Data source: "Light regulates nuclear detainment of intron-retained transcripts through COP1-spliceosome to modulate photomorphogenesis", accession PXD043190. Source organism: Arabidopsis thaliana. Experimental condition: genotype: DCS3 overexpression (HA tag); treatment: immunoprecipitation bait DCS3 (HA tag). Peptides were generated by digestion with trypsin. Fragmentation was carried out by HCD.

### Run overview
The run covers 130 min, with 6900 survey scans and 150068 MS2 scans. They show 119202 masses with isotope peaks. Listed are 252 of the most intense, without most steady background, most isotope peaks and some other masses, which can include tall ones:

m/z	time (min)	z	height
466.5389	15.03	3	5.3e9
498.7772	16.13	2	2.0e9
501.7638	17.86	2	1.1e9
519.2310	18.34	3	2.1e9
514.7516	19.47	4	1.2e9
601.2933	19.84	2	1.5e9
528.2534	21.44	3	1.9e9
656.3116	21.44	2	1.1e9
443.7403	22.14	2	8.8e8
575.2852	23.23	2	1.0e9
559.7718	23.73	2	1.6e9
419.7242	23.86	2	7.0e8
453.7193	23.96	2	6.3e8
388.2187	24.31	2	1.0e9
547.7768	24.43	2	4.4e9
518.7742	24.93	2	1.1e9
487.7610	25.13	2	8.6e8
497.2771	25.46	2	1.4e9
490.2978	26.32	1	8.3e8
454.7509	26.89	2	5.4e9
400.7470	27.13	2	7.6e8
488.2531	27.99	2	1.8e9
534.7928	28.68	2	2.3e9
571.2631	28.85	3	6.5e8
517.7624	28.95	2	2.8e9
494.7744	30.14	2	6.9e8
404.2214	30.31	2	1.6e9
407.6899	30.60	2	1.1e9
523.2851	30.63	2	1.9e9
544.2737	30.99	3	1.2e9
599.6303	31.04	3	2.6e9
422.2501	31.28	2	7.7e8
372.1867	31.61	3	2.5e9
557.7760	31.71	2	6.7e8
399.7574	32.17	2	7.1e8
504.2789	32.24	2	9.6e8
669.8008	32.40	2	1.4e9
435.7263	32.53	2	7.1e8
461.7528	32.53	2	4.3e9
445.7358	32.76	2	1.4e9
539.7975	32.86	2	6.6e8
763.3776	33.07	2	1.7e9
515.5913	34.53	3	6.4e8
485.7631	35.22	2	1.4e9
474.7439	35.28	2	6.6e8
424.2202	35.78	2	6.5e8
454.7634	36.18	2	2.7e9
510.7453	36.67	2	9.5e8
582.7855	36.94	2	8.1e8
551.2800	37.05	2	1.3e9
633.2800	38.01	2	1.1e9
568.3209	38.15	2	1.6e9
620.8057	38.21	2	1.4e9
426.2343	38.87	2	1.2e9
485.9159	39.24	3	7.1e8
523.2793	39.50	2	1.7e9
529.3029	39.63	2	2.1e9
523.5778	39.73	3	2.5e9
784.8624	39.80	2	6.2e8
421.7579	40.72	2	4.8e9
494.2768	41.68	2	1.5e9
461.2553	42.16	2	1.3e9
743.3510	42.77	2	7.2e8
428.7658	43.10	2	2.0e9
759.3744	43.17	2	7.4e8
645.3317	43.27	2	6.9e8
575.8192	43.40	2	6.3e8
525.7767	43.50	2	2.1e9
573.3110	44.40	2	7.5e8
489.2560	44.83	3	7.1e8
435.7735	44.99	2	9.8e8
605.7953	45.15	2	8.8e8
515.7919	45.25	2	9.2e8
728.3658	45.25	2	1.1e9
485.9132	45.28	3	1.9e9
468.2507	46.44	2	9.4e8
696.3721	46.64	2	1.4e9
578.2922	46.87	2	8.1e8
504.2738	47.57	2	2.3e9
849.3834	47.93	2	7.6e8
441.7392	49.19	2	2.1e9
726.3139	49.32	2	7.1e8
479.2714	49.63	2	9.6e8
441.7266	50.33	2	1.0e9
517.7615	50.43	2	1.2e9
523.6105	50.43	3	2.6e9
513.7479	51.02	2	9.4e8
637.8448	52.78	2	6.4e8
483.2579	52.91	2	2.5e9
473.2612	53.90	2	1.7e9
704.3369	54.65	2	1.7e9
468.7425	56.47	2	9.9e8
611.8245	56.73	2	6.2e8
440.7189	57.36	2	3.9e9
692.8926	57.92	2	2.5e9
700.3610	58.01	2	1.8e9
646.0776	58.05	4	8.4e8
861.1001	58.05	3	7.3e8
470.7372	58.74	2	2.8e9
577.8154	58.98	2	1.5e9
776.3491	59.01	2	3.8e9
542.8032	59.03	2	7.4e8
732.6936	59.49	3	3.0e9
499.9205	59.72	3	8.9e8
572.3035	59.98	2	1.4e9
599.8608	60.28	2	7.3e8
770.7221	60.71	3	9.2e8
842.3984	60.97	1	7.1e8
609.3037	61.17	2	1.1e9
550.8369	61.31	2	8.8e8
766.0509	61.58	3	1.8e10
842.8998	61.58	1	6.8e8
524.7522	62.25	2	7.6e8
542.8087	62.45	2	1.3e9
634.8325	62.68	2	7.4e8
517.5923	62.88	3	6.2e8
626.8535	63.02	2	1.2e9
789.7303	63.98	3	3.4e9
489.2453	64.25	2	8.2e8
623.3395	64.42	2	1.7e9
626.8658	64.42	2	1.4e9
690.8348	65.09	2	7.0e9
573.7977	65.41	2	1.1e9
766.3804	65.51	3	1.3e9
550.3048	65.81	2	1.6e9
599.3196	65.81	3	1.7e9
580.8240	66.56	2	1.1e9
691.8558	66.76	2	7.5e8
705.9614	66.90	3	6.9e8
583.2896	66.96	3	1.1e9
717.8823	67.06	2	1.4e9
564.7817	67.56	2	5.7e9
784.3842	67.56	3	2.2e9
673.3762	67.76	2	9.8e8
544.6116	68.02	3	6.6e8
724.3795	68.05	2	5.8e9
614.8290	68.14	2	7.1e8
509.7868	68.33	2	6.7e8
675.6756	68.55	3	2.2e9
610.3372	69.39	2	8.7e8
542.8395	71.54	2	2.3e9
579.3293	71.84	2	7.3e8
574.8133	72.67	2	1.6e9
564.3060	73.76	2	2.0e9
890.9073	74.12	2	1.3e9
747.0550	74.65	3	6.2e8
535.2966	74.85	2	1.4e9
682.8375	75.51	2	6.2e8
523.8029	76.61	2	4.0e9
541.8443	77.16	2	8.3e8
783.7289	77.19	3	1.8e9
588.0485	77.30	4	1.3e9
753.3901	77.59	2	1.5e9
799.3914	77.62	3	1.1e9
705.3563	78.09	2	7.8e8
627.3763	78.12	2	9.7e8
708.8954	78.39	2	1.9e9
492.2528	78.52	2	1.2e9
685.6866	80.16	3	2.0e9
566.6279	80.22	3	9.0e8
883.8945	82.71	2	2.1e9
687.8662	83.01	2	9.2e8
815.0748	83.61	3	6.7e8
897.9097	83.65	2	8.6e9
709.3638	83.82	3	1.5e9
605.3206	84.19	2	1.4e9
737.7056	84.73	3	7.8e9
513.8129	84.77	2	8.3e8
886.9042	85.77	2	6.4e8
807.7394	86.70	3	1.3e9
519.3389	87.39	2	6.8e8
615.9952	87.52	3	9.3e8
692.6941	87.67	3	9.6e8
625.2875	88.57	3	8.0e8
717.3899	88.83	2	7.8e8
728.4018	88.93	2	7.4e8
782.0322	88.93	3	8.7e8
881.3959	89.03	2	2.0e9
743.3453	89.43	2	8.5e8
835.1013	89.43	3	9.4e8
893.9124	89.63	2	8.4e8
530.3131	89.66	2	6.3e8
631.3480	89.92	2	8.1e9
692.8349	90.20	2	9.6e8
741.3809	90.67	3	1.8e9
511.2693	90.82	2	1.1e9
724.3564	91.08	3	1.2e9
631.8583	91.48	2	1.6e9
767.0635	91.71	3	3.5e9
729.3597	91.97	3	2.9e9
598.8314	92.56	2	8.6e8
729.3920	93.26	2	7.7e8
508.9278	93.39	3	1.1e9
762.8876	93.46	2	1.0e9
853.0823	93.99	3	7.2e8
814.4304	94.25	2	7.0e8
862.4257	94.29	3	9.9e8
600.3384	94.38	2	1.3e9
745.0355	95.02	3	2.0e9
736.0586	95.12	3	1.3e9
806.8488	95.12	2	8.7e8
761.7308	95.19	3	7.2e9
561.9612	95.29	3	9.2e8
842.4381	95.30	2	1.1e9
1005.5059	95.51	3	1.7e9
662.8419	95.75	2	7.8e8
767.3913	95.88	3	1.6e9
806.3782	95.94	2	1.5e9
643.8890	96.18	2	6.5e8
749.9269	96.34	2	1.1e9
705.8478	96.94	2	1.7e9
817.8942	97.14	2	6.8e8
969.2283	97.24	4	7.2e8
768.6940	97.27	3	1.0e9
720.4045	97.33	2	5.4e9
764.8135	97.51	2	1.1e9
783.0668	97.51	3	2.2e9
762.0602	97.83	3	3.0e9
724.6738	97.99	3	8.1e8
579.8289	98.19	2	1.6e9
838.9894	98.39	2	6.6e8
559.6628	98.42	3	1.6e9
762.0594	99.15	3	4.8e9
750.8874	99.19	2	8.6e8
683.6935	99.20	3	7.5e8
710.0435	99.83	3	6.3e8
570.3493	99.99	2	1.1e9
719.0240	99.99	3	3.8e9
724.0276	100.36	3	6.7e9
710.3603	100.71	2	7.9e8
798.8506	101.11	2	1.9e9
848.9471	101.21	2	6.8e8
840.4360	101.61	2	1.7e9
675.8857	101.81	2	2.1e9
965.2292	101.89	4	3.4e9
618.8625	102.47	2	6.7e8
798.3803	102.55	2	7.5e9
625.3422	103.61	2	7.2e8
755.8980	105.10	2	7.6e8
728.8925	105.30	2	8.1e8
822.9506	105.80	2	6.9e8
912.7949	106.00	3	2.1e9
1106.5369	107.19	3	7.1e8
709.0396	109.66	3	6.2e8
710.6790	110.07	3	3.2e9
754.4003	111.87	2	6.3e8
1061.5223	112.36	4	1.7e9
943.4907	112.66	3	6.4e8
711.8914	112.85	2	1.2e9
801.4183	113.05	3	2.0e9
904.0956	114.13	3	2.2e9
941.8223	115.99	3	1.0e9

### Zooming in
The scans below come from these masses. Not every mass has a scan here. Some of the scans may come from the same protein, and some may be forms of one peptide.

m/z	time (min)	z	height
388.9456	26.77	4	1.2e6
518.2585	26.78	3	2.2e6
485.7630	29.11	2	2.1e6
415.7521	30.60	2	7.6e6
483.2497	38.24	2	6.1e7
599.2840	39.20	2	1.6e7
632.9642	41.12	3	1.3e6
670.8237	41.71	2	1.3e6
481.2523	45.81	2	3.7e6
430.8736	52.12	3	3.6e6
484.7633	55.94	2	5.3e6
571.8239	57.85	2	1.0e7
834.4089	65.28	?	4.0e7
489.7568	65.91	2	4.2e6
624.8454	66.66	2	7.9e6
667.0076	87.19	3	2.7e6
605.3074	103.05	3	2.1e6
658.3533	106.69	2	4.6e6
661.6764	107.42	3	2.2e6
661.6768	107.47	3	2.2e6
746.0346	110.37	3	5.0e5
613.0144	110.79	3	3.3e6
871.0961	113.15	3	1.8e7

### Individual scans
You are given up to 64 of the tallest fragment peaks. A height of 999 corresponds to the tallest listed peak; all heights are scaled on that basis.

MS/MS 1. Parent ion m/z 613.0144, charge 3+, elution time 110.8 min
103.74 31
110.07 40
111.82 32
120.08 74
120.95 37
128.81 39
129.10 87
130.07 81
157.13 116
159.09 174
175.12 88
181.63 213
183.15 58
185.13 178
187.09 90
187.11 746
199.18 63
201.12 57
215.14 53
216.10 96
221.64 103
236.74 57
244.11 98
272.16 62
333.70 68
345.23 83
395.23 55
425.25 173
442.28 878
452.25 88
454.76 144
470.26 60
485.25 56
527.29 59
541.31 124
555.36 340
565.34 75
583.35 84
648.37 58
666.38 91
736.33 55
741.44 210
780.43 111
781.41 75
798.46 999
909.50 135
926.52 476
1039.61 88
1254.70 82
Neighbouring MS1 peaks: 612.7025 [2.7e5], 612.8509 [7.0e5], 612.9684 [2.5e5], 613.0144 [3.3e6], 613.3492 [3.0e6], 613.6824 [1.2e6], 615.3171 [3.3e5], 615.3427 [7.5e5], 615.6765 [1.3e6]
Fragment annotation:
  157.13 a2
  159.09 imm. W
  175.12 y1
  185.13 b2
  215.14 internal TI
  216.10 internal TN
  221.64 y4++
  244.11 internal GW
  272.16 b3
  345.23 y3
  425.25 y4-NH3
  442.28 y4
  452.25 b5-H2O
  470.26 b5
  485.25 internal IQGW
  555.36 y5
  565.34 b6-H2O
  583.35 b6
  666.38 b7-H2O
  741.44 y6
  780.43 b8-H2O
  781.41 b8-NH3
  798.46 y7
  909.50 y8-NH3
  926.52 y8
  1039.61 y9
  1254.70 y11
Ranking:
1. IASPTITNIQGWLPGLR (prob. 99%)
Protein: Nicalin (At3g44330, A0A654FDL4)

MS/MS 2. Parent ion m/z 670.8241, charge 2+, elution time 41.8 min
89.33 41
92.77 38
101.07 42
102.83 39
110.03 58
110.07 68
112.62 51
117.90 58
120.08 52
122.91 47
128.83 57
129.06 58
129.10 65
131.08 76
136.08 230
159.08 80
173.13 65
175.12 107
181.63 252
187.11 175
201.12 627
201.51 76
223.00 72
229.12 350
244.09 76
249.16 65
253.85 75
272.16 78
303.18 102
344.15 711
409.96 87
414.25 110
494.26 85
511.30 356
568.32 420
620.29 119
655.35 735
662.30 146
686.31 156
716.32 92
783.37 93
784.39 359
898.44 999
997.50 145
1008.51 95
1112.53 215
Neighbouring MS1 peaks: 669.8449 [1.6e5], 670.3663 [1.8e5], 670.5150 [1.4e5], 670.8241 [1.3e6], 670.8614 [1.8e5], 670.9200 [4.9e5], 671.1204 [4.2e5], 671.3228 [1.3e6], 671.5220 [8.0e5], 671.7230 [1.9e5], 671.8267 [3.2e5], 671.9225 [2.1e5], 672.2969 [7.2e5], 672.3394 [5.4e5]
Fragment annotation:
  175.12 y1
  201.12 a2
  229.12 b2
  244.09 internal NE
  344.15 b3
  414.25 y4
  511.30 y5
  568.32 y6
  655.35 y7
  784.39 y8
  898.44 y9
  997.50 y10
  1112.53 y11
Ranking:
1. DLDVNESGPPAAR (prob. 99%)
Protein: Probable aquaporin PIP2-4 (PIP2-4, Q9FF53)

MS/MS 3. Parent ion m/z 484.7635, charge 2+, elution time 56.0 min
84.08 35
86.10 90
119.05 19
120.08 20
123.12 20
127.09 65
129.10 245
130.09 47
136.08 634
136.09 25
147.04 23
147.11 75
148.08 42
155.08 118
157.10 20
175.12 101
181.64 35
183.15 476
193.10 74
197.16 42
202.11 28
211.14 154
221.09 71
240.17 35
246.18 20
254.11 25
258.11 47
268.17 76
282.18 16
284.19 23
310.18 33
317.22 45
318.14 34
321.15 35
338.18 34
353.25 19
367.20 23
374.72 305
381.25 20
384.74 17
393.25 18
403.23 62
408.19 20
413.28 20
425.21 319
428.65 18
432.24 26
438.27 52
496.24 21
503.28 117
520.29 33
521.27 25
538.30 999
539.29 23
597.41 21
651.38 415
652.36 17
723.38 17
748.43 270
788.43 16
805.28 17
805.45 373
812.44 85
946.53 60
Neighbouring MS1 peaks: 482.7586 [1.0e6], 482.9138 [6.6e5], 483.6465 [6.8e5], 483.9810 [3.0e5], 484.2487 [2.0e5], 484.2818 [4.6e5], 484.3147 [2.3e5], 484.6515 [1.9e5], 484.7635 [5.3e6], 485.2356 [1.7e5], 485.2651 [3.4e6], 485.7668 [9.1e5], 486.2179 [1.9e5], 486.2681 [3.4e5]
Fragment annotation:
  86.10 imm. L/I
  127.09 internal GP-CO
  136.08 imm. Y
  155.08 internal GP
  175.12 y1
  183.15 internal PI-CO
  193.10 a2
  211.14 internal PI
  221.09 b2
  268.17 internal GPI
  318.14 b3
  321.15 y2-NH3
  338.18 y2
  374.72 y6++
  403.23 y7++
  408.19 y3-NH3
  425.21 y3
  520.29 y4-H2O
  521.27 y4-NH3
  538.30 y4
  651.38 y5
  748.43 y6
  788.43 y7-NH3
  805.45 y7
Ranking:
1. YGPILSYR (prob. 99%)
Protein: Cytochrome P450 83A1 (CYP83A1, P48421)

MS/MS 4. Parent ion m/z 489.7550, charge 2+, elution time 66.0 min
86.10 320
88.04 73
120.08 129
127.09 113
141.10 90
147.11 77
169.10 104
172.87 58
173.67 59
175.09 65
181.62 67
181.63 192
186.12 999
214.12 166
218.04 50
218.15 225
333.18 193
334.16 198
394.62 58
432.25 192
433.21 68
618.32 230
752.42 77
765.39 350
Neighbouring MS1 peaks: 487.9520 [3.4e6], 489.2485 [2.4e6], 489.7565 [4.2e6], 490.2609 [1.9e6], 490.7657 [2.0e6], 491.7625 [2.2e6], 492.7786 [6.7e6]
Fragment annotation:
  88.04 imm. D
  120.08 imm. F
  147.11 y1
  186.12 a2
  214.12 b2
  218.15 y2
  333.18 y3
  334.16 internal FW
  432.25 y4
  618.32 y5
  765.39 y6
Ranking:
1. NVFWVDAK (prob. 99%)
Protein: Protein FAR1-RELATED SEQUENCE 4 (FRS4, Q6NQJ7) (or a close relative)

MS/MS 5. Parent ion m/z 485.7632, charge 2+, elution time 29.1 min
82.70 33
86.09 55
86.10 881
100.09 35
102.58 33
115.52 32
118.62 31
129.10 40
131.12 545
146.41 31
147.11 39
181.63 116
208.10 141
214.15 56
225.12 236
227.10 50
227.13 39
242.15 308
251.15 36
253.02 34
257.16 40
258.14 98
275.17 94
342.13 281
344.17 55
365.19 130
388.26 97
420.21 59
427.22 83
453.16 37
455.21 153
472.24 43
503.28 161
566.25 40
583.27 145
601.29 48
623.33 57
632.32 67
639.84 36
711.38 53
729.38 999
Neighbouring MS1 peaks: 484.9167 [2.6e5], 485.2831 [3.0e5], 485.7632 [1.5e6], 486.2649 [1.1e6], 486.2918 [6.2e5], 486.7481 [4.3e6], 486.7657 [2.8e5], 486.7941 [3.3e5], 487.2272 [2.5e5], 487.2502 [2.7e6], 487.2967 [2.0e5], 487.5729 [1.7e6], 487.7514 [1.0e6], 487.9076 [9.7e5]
Fragment annotation:
  86.10 imm. L/I
  129.10 y1-H2O
  147.11 y1
  214.15 a2
  225.12 b2-NH3
  227.10 internal PE
  242.15 b2
  257.16 y2-H2O
  258.14 y2-NH3
  275.17 y2
  342.13 internal PED
  365.19 y6++
  388.26 y3
  420.21 y7-H2O++
  455.21 internal PEDL
  503.28 y4
  566.25 b5-NH3
  583.27 b5
  632.32 y5
  729.38 y6
Ranking:
1. LQPEDLQK (prob. 99%)
Protein: MACPF domain-containing protein At4g24290 (At4g24290, Q9STW5)

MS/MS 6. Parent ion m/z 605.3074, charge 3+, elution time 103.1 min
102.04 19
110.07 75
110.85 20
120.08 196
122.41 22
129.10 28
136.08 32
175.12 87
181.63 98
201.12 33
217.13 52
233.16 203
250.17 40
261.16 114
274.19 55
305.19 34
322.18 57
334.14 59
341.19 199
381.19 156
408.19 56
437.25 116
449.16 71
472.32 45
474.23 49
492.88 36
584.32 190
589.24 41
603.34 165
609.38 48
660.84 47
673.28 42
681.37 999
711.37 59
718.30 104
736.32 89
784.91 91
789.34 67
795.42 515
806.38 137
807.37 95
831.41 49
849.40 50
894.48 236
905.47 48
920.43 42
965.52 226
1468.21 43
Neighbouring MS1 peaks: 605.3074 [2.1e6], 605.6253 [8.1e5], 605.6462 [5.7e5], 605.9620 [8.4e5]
Fragment annotation:
  120.08 imm. F
  136.08 imm. Y
  175.12 y1
  201.12 internal SL
  233.16 a2
  261.16 b2
  274.19 y2
  341.19 y5++
  408.19 internal PFY
  437.25 y3
  449.16 internal FADD
  584.32 y4
  681.37 y5
  718.30 b7-H2O
  736.32 b7
  795.42 y6
  849.40 b8
  894.48 y7
  920.43 b9
  965.52 y8
Ranking:
1. IFADDSSLAVNPFYVR (prob. 99%)
Protein: Nicalin (At3g44330, A0A654FDL4)

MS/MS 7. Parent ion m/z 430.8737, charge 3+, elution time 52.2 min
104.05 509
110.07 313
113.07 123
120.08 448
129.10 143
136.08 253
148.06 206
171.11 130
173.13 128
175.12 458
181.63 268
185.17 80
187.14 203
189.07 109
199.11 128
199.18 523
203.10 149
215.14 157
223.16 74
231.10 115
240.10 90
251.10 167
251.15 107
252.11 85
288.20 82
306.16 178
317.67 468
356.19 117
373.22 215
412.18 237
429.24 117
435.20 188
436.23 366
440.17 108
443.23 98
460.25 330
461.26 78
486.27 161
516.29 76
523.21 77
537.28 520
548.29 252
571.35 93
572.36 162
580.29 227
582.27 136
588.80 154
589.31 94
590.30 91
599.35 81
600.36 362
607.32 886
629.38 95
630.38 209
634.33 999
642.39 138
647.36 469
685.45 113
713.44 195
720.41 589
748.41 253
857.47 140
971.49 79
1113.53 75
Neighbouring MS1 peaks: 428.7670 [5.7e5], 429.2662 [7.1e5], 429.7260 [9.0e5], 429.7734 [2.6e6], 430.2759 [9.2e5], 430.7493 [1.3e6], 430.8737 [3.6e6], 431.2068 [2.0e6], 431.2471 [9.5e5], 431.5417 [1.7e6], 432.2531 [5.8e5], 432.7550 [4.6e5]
Fragment annotation:
  104.05 imm. M
  110.07 imm. H
  120.08 imm. F
  175.12 y1
  189.07 b2
  356.19 y3-NH3
  373.22 y3
  429.24 y7++
  440.17 internal GMNH
  443.23 y4-NH3
  460.25 y4
  580.29 y10++
  589.31 y5-H2O
  590.30 y5-NH3
  607.32 y5
  720.41 y6
  857.47 y7
Ranking:
1. MGMNHLFSPTR (prob. 99%)
Protein: Cytochrome P450 83A1 (CYP83A1, P48421)

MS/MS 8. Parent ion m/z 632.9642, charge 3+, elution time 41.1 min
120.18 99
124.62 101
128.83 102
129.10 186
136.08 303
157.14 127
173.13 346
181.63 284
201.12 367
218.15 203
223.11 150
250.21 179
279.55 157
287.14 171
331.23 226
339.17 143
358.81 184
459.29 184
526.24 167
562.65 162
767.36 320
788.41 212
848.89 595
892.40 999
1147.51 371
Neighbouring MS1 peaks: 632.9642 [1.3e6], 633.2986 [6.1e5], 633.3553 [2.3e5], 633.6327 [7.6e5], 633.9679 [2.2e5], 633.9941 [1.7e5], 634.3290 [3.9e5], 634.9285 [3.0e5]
Fragment annotation:
  129.10 y1-H2O
  136.08 imm. Y
  173.13 a2
  201.12 b2
  218.15 y2
  331.23 y3
  459.29 y4
  767.36 y14++
  788.41 y7
  848.89 y15++
  892.40 y16++
  1147.51 y10
Ranking:
1. ISYGSNKDDEEAEQLAK (prob. 99%)
Protein: NADH dehydrogenase [ubiquinone] iron-sulfur protein 8-B, mitochondrial (At1g16700, Q9FX83)

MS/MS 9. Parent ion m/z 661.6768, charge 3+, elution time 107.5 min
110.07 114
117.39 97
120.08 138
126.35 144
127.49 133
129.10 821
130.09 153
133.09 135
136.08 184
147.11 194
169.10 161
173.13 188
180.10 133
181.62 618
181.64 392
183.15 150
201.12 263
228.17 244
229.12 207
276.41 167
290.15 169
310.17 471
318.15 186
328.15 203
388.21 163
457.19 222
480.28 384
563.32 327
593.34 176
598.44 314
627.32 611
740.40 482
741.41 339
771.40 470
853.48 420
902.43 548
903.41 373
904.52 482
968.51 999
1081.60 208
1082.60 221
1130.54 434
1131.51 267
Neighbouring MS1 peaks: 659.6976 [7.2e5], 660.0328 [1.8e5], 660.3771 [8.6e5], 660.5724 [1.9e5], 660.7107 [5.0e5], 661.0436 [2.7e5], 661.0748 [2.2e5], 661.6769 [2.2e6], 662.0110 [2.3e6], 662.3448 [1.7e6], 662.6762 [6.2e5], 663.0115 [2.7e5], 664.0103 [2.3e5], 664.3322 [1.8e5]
Fragment annotation:
  129.10 y1-H2O
  130.09 y1-NH3
  136.08 imm. Y
  147.11 y1
  201.12 internal ID-CO
  228.17 b2
  229.12 internal ID
  310.17 y2
  328.15 internal PET
  457.19 internal PETE
  480.28 y4
  563.32 y5-CH4SO
  627.32 y5
  740.40 y6
  771.40 b7
  853.48 y7
  902.43 b8
  904.52 y8-CH4SO
  968.51 y8
  1081.60 y9
  1082.60 y9 isotope
  1130.54 b10
Ranking:
1. VKPETESMIDLLM(ox)GIYK (prob. 99%)
Protein: Cytochrome P450 83A1 (CYP83A1, P48421)

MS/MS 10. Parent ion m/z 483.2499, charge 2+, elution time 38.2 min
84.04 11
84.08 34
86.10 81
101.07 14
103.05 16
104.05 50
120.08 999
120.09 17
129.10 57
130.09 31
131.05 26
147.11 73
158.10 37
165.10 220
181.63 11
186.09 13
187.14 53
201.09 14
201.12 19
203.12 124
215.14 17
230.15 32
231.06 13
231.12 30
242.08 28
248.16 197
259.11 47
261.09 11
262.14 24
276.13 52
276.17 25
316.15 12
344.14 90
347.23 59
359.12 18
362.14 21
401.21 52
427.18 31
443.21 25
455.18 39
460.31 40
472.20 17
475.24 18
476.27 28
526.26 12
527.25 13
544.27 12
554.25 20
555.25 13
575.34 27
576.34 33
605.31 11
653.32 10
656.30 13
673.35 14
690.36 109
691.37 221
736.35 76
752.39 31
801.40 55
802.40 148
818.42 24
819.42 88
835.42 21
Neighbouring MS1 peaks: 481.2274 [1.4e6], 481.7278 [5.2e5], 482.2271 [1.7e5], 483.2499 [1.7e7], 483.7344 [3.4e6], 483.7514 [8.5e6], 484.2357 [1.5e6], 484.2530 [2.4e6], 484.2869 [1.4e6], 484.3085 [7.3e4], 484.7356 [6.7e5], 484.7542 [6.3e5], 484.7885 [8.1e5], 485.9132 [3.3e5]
Fragment annotation:
  84.04 imm. Q-NH3
  84.08 imm. K-NH3
  86.10 imm. L/I
  101.07 imm. Q
  120.08 imm. F
  129.10 y1-H2O
  130.09 y1-NH3
  147.11 y1
  201.12 internal VT
  230.15 y2-H2O
  231.06 internal DD
  248.16 y2
  259.11 b2-NH3
  276.13 b2
  344.14 internal DDL
  347.23 y3
  359.12 internal QDD
  443.21 internal DDLV
  460.31 y4
  472.20 internal QDDL
  575.34 y5
  673.35 y6-NH3
  690.36 y6
  801.40 y7-NH3
  818.42 y7
Ranking:
1. FQDDLVTK (prob. 99%)
Protein: ATP synthase protein MI25 (ATP4, Q04613)
Probable second peptide in the scan: MVMETIDK, 2+, precursor 483.73. Ions: b2 231.12, y2 262.14, y4 476.27, y5 605.31, y6 736.35, y7 835.42

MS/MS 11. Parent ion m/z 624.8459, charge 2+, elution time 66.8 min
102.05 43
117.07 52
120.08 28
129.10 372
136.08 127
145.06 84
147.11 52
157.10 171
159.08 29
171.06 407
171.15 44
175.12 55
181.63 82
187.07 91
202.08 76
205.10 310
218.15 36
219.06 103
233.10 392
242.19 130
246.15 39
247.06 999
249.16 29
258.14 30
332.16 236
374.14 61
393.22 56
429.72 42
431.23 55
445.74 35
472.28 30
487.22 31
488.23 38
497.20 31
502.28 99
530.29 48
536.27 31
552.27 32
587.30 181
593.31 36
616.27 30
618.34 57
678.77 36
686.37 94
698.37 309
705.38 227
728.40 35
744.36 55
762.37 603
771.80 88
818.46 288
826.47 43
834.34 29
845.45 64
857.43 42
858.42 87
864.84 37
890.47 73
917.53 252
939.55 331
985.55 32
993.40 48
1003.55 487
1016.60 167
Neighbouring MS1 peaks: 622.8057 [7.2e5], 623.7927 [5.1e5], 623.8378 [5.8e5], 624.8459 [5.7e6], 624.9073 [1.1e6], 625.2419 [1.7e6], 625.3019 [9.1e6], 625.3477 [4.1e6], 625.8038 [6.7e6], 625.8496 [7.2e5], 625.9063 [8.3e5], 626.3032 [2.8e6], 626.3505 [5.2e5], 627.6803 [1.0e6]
Fragment annotation:
  102.05 imm. E
  129.10 y1-H2O
  147.11 y1
  205.10 a2
  218.15 y2
  233.10 b2
  332.16 b3
  431.23 b4
  618.34 y6
  705.38 y7
  818.46 y8
  917.53 y9
  1016.60 y10
Ranking:
1. TMVVISSAELAK (prob. 99%)
Protein: Cytochrome P450 83A1 (CYP83A1, P48421)

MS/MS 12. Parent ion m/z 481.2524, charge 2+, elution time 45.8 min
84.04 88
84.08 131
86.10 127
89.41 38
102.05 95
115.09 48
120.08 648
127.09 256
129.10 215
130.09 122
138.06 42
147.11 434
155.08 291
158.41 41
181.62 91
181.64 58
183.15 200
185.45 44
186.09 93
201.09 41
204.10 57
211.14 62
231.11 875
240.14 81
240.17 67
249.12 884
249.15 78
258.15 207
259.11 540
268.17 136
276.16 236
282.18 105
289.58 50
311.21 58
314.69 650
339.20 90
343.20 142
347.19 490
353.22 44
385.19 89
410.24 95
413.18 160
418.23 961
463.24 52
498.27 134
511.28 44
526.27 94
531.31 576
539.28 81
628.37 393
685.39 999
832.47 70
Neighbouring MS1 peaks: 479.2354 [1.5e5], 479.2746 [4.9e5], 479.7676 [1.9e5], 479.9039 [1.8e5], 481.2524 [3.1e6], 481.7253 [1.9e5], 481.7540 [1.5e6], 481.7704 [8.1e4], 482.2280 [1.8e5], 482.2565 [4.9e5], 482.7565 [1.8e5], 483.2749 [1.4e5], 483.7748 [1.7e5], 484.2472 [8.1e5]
Fragment annotation:
  84.04 imm. E-H2O
  84.08 imm. K-NH3
  86.10 imm. L/I
  102.05 a1
  120.08 imm. F
  127.09 internal GP-CO
  129.10 y1-H2O
  130.09 y1-NH3
  147.11 y1
  155.08 internal GP
  183.15 internal PL-CO
  201.09 internal AE
  211.14 internal PL
  249.12 a2
  258.15 y2-H2O
  259.11 b2-H2O
  268.17 internal GPL
  276.16 y2
  282.18 internal PLA
  314.69 y6++
  339.20 internal GPLA
  343.20 y7++
  347.19 y3
  353.22 internal PLAA
  413.18 b4-H2O
  418.23 y4
  526.27 b5-H2O
  531.31 y5
  628.37 y6
  685.39 y7
Ranking:
1. EFGPLAAEK (prob. 99%)
Protein: aspartate-semialdehyde dehydrogenase (AT9943_LOCUS1275, A0A7G2DQT5)

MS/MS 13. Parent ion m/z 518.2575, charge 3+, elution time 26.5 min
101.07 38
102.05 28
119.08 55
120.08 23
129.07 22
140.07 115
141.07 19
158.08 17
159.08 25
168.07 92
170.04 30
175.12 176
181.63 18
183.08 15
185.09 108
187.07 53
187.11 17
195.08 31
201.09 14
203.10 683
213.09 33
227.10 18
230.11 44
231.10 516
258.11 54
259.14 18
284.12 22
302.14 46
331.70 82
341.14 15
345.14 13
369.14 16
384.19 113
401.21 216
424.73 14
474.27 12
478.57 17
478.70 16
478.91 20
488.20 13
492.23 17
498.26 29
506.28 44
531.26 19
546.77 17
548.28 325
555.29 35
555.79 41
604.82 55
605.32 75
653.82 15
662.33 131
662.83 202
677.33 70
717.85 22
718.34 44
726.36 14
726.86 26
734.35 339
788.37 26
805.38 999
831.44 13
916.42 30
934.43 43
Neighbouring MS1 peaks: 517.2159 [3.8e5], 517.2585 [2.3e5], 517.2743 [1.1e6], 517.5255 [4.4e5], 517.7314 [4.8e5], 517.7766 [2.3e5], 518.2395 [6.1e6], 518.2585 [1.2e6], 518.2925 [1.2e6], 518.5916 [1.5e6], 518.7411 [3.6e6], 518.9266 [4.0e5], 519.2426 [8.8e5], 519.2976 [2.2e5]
Fragment annotation:
  101.07 imm. Q
  120.08 imm. F
  175.12 y1
  213.09 b2-NH3
  230.11 b2
  331.70 y5++
  345.14 b3
  424.73 y7++
  498.26 y8++
  506.28 y4
  546.77 y9-NH3++
  555.29 y9++
  555.79 y9++ isotope
  604.82 y10++
  605.32 y10++ isotope
  653.82 y11-NH3++
  662.33 y11++
  662.83 y11++ isotope
  717.85 y12-NH3++
  726.36 y12++
Ranking:
1. TQDVNFADRPPHR (prob. 90%)
Protein: Cytochrome P450 83A1 (CYP83A1, P48421)
Probable second peptide in the scan: TEAGEFPER, 2+, precursor 518.24. Ions: b2 231.10, b3 302.14, y3 401.21, b5 488.20, y4 548.28, y5 677.33, y6 734.35, y7 805.38, y8 934.43

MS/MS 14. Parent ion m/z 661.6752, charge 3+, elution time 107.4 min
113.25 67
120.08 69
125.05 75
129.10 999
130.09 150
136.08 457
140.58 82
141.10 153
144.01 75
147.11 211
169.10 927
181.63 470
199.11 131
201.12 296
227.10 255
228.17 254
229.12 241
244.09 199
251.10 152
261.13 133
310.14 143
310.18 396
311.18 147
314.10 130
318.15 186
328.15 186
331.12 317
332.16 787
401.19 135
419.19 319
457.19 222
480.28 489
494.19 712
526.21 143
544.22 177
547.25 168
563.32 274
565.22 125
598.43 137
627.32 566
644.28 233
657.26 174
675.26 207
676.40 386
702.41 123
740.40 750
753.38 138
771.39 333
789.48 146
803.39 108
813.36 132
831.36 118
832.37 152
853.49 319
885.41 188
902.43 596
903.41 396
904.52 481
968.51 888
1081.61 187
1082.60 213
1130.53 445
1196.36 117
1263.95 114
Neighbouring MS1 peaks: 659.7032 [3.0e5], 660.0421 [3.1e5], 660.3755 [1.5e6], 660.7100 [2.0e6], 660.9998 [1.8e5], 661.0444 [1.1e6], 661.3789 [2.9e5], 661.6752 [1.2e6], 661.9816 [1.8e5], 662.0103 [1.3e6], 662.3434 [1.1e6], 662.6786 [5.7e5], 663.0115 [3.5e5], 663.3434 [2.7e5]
The same precursor as scan 9 and at about the same time. Recurring here: that scan's y1, y2, y4, y5, y6, y7, y8 and y9.
Fragment annotation:
  129.10 y1-H2O
  130.09 y1-NH3
  136.08 imm. Y
  147.11 y1
  228.17 b2
  310.14 internal PET-H2O
  310.18 y2
  318.15 internal LM(ox)G
  328.15 internal PET
  480.28 y4
  544.22 internal PETES
  563.32 y5-CH4SO
  627.32 y5
  675.26 internal PETESM
  676.40 y6-CH4SO
  740.40 y6
  753.38 b7-H2O
  771.39 b7
  853.49 y7
  885.41 b8-NH3
  902.43 b8
  904.52 y8-CH4SO
  968.51 y8
  1081.61 y9
  1082.60 y9 isotope
  1130.53 b10
Ranking:
1. VKPETESMIDLLM(ox)GIYK (prob. 99%)
Protein: Cytochrome P450 83A1 (CYP83A1, P48421)

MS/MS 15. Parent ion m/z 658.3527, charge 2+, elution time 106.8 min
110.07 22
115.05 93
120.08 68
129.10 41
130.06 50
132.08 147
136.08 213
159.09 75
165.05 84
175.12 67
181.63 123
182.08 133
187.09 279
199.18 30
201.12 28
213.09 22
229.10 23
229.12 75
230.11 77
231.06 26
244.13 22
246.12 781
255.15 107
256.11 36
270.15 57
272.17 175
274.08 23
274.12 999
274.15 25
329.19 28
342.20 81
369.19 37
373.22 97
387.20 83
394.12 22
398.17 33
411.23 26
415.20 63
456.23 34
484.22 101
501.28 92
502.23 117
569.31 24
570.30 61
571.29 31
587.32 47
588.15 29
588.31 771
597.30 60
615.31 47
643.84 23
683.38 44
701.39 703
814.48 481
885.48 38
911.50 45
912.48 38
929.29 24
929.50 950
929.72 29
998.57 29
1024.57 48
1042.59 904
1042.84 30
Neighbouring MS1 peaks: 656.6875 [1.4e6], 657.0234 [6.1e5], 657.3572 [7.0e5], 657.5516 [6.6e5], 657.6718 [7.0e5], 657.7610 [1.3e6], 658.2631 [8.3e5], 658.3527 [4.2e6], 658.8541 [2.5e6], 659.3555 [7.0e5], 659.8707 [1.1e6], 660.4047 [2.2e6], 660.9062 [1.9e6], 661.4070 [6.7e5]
Fragment annotation:
  159.09 imm. W
  175.12 y1
  201.12 internal LS
  229.12 internal LD
  230.11 internal QT
  246.12 a2
  255.15 y2-NH3
  256.11 b2-H2O
  272.17 y2
  274.12 b2
  342.20 internal LDL
  369.19 b3-H2O
  373.22 y3
  387.20 b3
  415.20 internal WLD
  484.22 b4-H2O
  501.28 y4
  502.23 b4
  570.30 y5-H2O
  571.29 y5-NH3
  587.32 a5
  588.31 y5
  597.30 b5-H2O
  615.31 b5
  683.38 y6-H2O
  701.39 y6
  814.48 y7
  911.50 y8-H2O
  912.48 y8-NH3
  929.50 y8
  1042.59 y9
Ranking:
1. SWLDLLSQTPR (prob. 99%)
Protein: Nicalin (At3g44330, A0A654FDL4)

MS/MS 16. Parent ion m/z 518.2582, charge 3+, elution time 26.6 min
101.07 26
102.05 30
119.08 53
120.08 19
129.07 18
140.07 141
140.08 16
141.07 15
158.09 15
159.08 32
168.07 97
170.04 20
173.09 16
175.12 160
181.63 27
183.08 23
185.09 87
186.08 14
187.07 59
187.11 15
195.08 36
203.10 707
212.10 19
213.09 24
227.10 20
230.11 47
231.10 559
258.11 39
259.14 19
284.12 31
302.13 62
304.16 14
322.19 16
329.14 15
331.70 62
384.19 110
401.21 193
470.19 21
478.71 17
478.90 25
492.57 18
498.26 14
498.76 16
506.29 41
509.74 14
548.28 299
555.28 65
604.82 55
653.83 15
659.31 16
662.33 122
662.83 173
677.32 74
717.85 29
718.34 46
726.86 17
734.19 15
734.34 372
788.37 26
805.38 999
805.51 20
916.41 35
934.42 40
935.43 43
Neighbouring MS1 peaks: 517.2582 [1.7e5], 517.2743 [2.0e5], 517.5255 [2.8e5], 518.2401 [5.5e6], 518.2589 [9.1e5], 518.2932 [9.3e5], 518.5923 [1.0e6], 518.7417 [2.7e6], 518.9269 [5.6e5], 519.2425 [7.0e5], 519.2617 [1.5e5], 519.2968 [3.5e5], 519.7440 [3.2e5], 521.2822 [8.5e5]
The same precursor as scan 13 and at about the same time. The peaks in common include that scan's b2, y1, y4, y5++, y8++, y9++, y10++ and y11++.
Fragment annotation:
  101.07 imm. Q
  120.08 imm. F
  158.09 y1-NH3
  175.12 y1
  212.10 b2-H2O
  213.09 b2-NH3
  230.11 b2
  331.70 y5++
  498.26 y8++
  498.76 y8++ isotope
  506.29 y4
  555.28 y9++
  604.82 y10++
  662.33 y11++
  662.83 y11++ isotope
  717.85 y12-NH3++
  718.34 y12-NH3++ isotope
Ranking:
1. TQDVNFADRPPHR (prob. 90%)
Protein: Cytochrome P450 83A1 (CYP83A1, P48421)
Probable second peptide in the scan: TEAGEFPER, 2+, precursor 518.24. Ions: b2 231.10, b3 302.13, y2 304.16, y3 401.21, y4 548.28, y5 677.32, y6 734.34, y7 805.38, y8 934.42

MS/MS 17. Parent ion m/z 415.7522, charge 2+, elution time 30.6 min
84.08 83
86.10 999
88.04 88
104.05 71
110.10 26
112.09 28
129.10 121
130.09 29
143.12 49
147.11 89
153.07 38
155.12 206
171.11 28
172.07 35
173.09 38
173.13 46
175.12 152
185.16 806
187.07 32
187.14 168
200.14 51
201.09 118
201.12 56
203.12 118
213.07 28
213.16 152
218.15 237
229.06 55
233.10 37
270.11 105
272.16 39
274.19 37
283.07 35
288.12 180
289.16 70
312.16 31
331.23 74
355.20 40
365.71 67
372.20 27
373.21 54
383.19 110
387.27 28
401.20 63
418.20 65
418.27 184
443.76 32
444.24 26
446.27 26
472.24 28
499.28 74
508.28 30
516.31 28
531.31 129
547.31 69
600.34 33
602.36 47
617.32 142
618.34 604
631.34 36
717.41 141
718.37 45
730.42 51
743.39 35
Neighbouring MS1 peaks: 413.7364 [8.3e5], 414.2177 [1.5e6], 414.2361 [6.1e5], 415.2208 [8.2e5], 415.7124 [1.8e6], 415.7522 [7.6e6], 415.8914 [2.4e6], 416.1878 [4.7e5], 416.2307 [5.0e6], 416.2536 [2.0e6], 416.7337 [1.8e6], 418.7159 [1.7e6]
Fragment annotation:
  84.08 imm. K-NH3
  86.10 imm. L/I
  129.10 y1-H2O
  130.09 y1-NH3
  143.12 internal VA-CO
  147.11 y1
  171.11 internal VA
  173.09 internal AE-CO
  185.16 a2
  200.14 y2-H2O
  201.09 internal AE
  201.12 y2-NH3
  213.16 b2
  218.15 y2
  270.11 internal AES-H2O
  272.16 internal SLA
  288.12 internal AES
  331.23 y3
  401.20 internal AESL
  418.27 y4
  547.31 y5
  600.34 y6-H2O
  618.34 y6
  717.41 y7
Ranking:
1. LVAESLAK (prob. 99%)
Protein: Nicalin (At3g44330, A0A654FDL4)

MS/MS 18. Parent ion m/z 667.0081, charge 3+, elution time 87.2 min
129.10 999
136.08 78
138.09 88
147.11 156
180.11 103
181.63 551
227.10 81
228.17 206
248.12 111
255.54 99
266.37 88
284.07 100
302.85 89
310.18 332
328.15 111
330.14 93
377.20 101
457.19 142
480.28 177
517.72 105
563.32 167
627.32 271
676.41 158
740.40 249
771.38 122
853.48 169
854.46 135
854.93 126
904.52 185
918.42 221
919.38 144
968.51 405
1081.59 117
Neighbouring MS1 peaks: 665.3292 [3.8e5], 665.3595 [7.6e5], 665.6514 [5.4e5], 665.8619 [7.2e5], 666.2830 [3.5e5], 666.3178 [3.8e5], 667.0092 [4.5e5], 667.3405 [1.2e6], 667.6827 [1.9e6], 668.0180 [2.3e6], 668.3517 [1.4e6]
Relative to scan 9, the neutral mass is about 15.99 Da heavier. The peaks in common include that scan's y1, y2, y4, y5, y6, y7, y8 and y9. Moved by the same mass: that scan's b8 to 918.42.
Fragment annotation:
  129.10 y1-H2O
  136.08 imm. Y
  147.11 y1
  227.10 internal PE
  228.17 b2
  310.18 y2
  377.20 b7-H2O++
  457.19 internal PETE
  480.28 y4
  563.32 y5-CH4SO
  627.32 y5
  740.40 y6
  771.38 b7
  853.48 y7
  904.52 y8-CH4SO
  918.42 b8
  968.51 y8
  1081.59 y9
Ranking:
1. VKPETESM(ox)IDLLM(ox)GIYK (prob. 99%)
Protein: Cytochrome P450 83A1 (CYP83A1, P48421)

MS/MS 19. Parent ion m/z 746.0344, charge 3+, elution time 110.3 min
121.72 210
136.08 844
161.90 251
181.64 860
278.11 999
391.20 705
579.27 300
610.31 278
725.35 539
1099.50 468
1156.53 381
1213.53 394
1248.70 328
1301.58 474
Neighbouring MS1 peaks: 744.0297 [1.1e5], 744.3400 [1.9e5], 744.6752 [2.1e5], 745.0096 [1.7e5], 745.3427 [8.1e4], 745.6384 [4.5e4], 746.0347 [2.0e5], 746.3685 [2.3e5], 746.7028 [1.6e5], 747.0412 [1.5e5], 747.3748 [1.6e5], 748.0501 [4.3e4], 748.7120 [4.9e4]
Fragment annotation:
  136.08 imm. Y
  278.11 b2
  391.20 b3
  725.35 y6
  1099.50 y9
  1156.53 y10
  1213.53 y11
Ranking:
1. YNLLFALTSGGPYNYEGTQK (prob. 90%)
Protein: Nicalin (At3g44330, A0A654FDL4)

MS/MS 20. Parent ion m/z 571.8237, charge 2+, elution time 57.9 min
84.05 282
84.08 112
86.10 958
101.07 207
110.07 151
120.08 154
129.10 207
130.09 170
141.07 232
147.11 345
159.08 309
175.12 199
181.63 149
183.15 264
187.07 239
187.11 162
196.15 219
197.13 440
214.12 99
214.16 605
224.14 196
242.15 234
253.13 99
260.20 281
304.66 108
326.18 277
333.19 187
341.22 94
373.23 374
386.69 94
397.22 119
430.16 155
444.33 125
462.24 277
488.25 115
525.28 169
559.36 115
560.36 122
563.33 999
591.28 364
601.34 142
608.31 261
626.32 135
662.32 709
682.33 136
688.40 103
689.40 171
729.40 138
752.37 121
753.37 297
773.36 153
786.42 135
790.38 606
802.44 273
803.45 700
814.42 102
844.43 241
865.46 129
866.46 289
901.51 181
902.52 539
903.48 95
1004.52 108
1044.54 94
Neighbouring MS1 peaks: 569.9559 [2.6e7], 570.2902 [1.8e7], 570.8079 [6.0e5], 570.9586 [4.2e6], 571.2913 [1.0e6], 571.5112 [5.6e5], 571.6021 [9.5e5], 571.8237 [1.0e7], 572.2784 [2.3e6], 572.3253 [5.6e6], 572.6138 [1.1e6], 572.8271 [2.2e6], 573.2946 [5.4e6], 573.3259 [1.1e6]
Fragment annotation:
  84.05 imm. E-H2O
  84.08 imm. K-NH3
  86.10 imm. L/I
  101.07 a1
  129.10 y1-H2O
  130.09 y1-NH3
  147.11 y1
  214.16 a2
  224.14 b2-H2O
  242.15 b2
  260.20 y2
  341.22 b3
  430.16 internal NEDA
  444.33 y4
  559.36 y5
  688.40 y6
  752.37 b7-H2O
  802.44 y7
  865.46 b8-H2O
  901.51 y8
Ranking:
1. QLVNEDAIIK (prob. 99%)
Protein: Nicalin (At3g44330, A0A654FDL4)

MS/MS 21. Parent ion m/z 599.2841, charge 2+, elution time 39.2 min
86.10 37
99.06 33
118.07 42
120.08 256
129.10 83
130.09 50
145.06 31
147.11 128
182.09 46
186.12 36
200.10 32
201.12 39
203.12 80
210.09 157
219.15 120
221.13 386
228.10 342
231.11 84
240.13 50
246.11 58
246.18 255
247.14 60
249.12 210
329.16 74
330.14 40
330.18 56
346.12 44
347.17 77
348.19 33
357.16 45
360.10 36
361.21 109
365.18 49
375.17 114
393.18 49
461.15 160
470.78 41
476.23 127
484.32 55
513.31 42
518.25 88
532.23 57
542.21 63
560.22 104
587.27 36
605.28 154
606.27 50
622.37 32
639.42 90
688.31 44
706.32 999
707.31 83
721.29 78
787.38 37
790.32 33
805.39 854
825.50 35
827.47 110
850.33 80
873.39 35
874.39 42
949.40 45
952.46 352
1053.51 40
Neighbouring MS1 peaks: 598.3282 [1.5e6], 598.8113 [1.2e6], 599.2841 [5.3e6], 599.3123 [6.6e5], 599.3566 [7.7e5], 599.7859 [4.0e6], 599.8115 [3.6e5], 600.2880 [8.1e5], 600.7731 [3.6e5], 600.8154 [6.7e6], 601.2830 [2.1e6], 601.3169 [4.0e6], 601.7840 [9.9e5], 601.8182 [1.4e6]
Fragment annotation:
  120.08 imm. F
  129.10 y1-H2O
  130.09 y1-NH3
  145.06 b2
  147.11 y1
  201.12 internal VT
  219.15 internal FV-CO
  221.13 internal TF-CO
  228.10 b3-H2O
  231.11 internal TF-H2O
  246.11 b3
  246.18 y2
  247.14 internal FV
  249.12 internal TF
  330.18 internal TFV-H2O
  346.12 internal TED
  348.19 internal TFV
  360.10 internal EDD
  361.21 y3
  365.18 a4
  375.17 b4-H2O
  393.18 b4
  461.15 internal TEDD
  476.23 y4
  518.25 y9-H2O++
  587.27 y5-H2O
  605.28 y5
  688.31 y6-H2O
  706.32 y6
  787.38 y7-H2O
  805.39 y7
  952.46 y8
  1053.51 y9
Ranking:
1. GSTFVTEDDVK (prob. 99%)
Protein: Cytochrome P450 83A1 (CYP83A1, P48421)

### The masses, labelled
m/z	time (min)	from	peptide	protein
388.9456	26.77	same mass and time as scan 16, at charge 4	TQDVNFADRPPHR	CYP83A1
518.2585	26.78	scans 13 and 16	TQDVNFADRPPHR	CYP83A1
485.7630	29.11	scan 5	LQPEDLQK	At4g24290
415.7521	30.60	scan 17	LVAESLAK	Nicalin (A0A654FDL4)
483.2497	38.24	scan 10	FQDDLVTK	ATP4
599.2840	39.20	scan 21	GSTFVTEDDVK	CYP83A1
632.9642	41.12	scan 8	ISYGSNKDDEEAEQLAK	At1g16700
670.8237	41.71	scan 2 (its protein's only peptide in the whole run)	DLDVNESGPPAAR	PIP2-4 (rests on one peptide)
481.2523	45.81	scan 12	EFGPLAAEK	aspartate-semialdehyde dehydrogenase (A0A7G2DQT5)
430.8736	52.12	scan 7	MGMNHLFSPTR	CYP83A1
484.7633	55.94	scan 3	YGPILSYR	CYP83A1
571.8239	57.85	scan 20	QLVNEDAIIK	Nicalin (A0A654FDL4)
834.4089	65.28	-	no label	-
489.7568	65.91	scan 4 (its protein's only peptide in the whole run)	NVFWVDAK	FRS4 (or a close relative) (rests on one peptide)
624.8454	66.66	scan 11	TMVVISSAELAK	CYP83A1
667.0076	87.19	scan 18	VKPETESM(ox)IDLLM(ox)GIYK	CYP83A1
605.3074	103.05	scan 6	IFADDSSLAVNPFYVR	Nicalin (A0A654FDL4)
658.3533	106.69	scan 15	SWLDLLSQTPR	Nicalin (A0A654FDL4)
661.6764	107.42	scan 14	VKPETESMIDLLM(ox)GIYK	CYP83A1
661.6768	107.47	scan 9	VKPETESMIDLLM(ox)GIYK	CYP83A1
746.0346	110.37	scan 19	YNLLFALTSGGPYNYEGTQK	Nicalin (A0A654FDL4)
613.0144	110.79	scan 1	IASPTITNIQGWLPGLR	Nicalin (A0A654FDL4)
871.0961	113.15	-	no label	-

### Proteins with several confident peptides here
- Scans 1, 6, 15, 17, 19 and 20: 6 peptides of Nicalin (At3g44330, A0A654FDL4). These scans cover residues 199-215, 275-294, 406-415, 419-426 and 438-464 of its 565 residues.
- Scans 3, 7, 9, 11, 13, 14, 16, 18 and 21: 6 peptides of Cytochrome P450 83A1 (CYP83A1, P48421). These scans cover residues 62-69, 74-85, 90-102, 129-139, 261-277 and 338-348 of its 502 residues.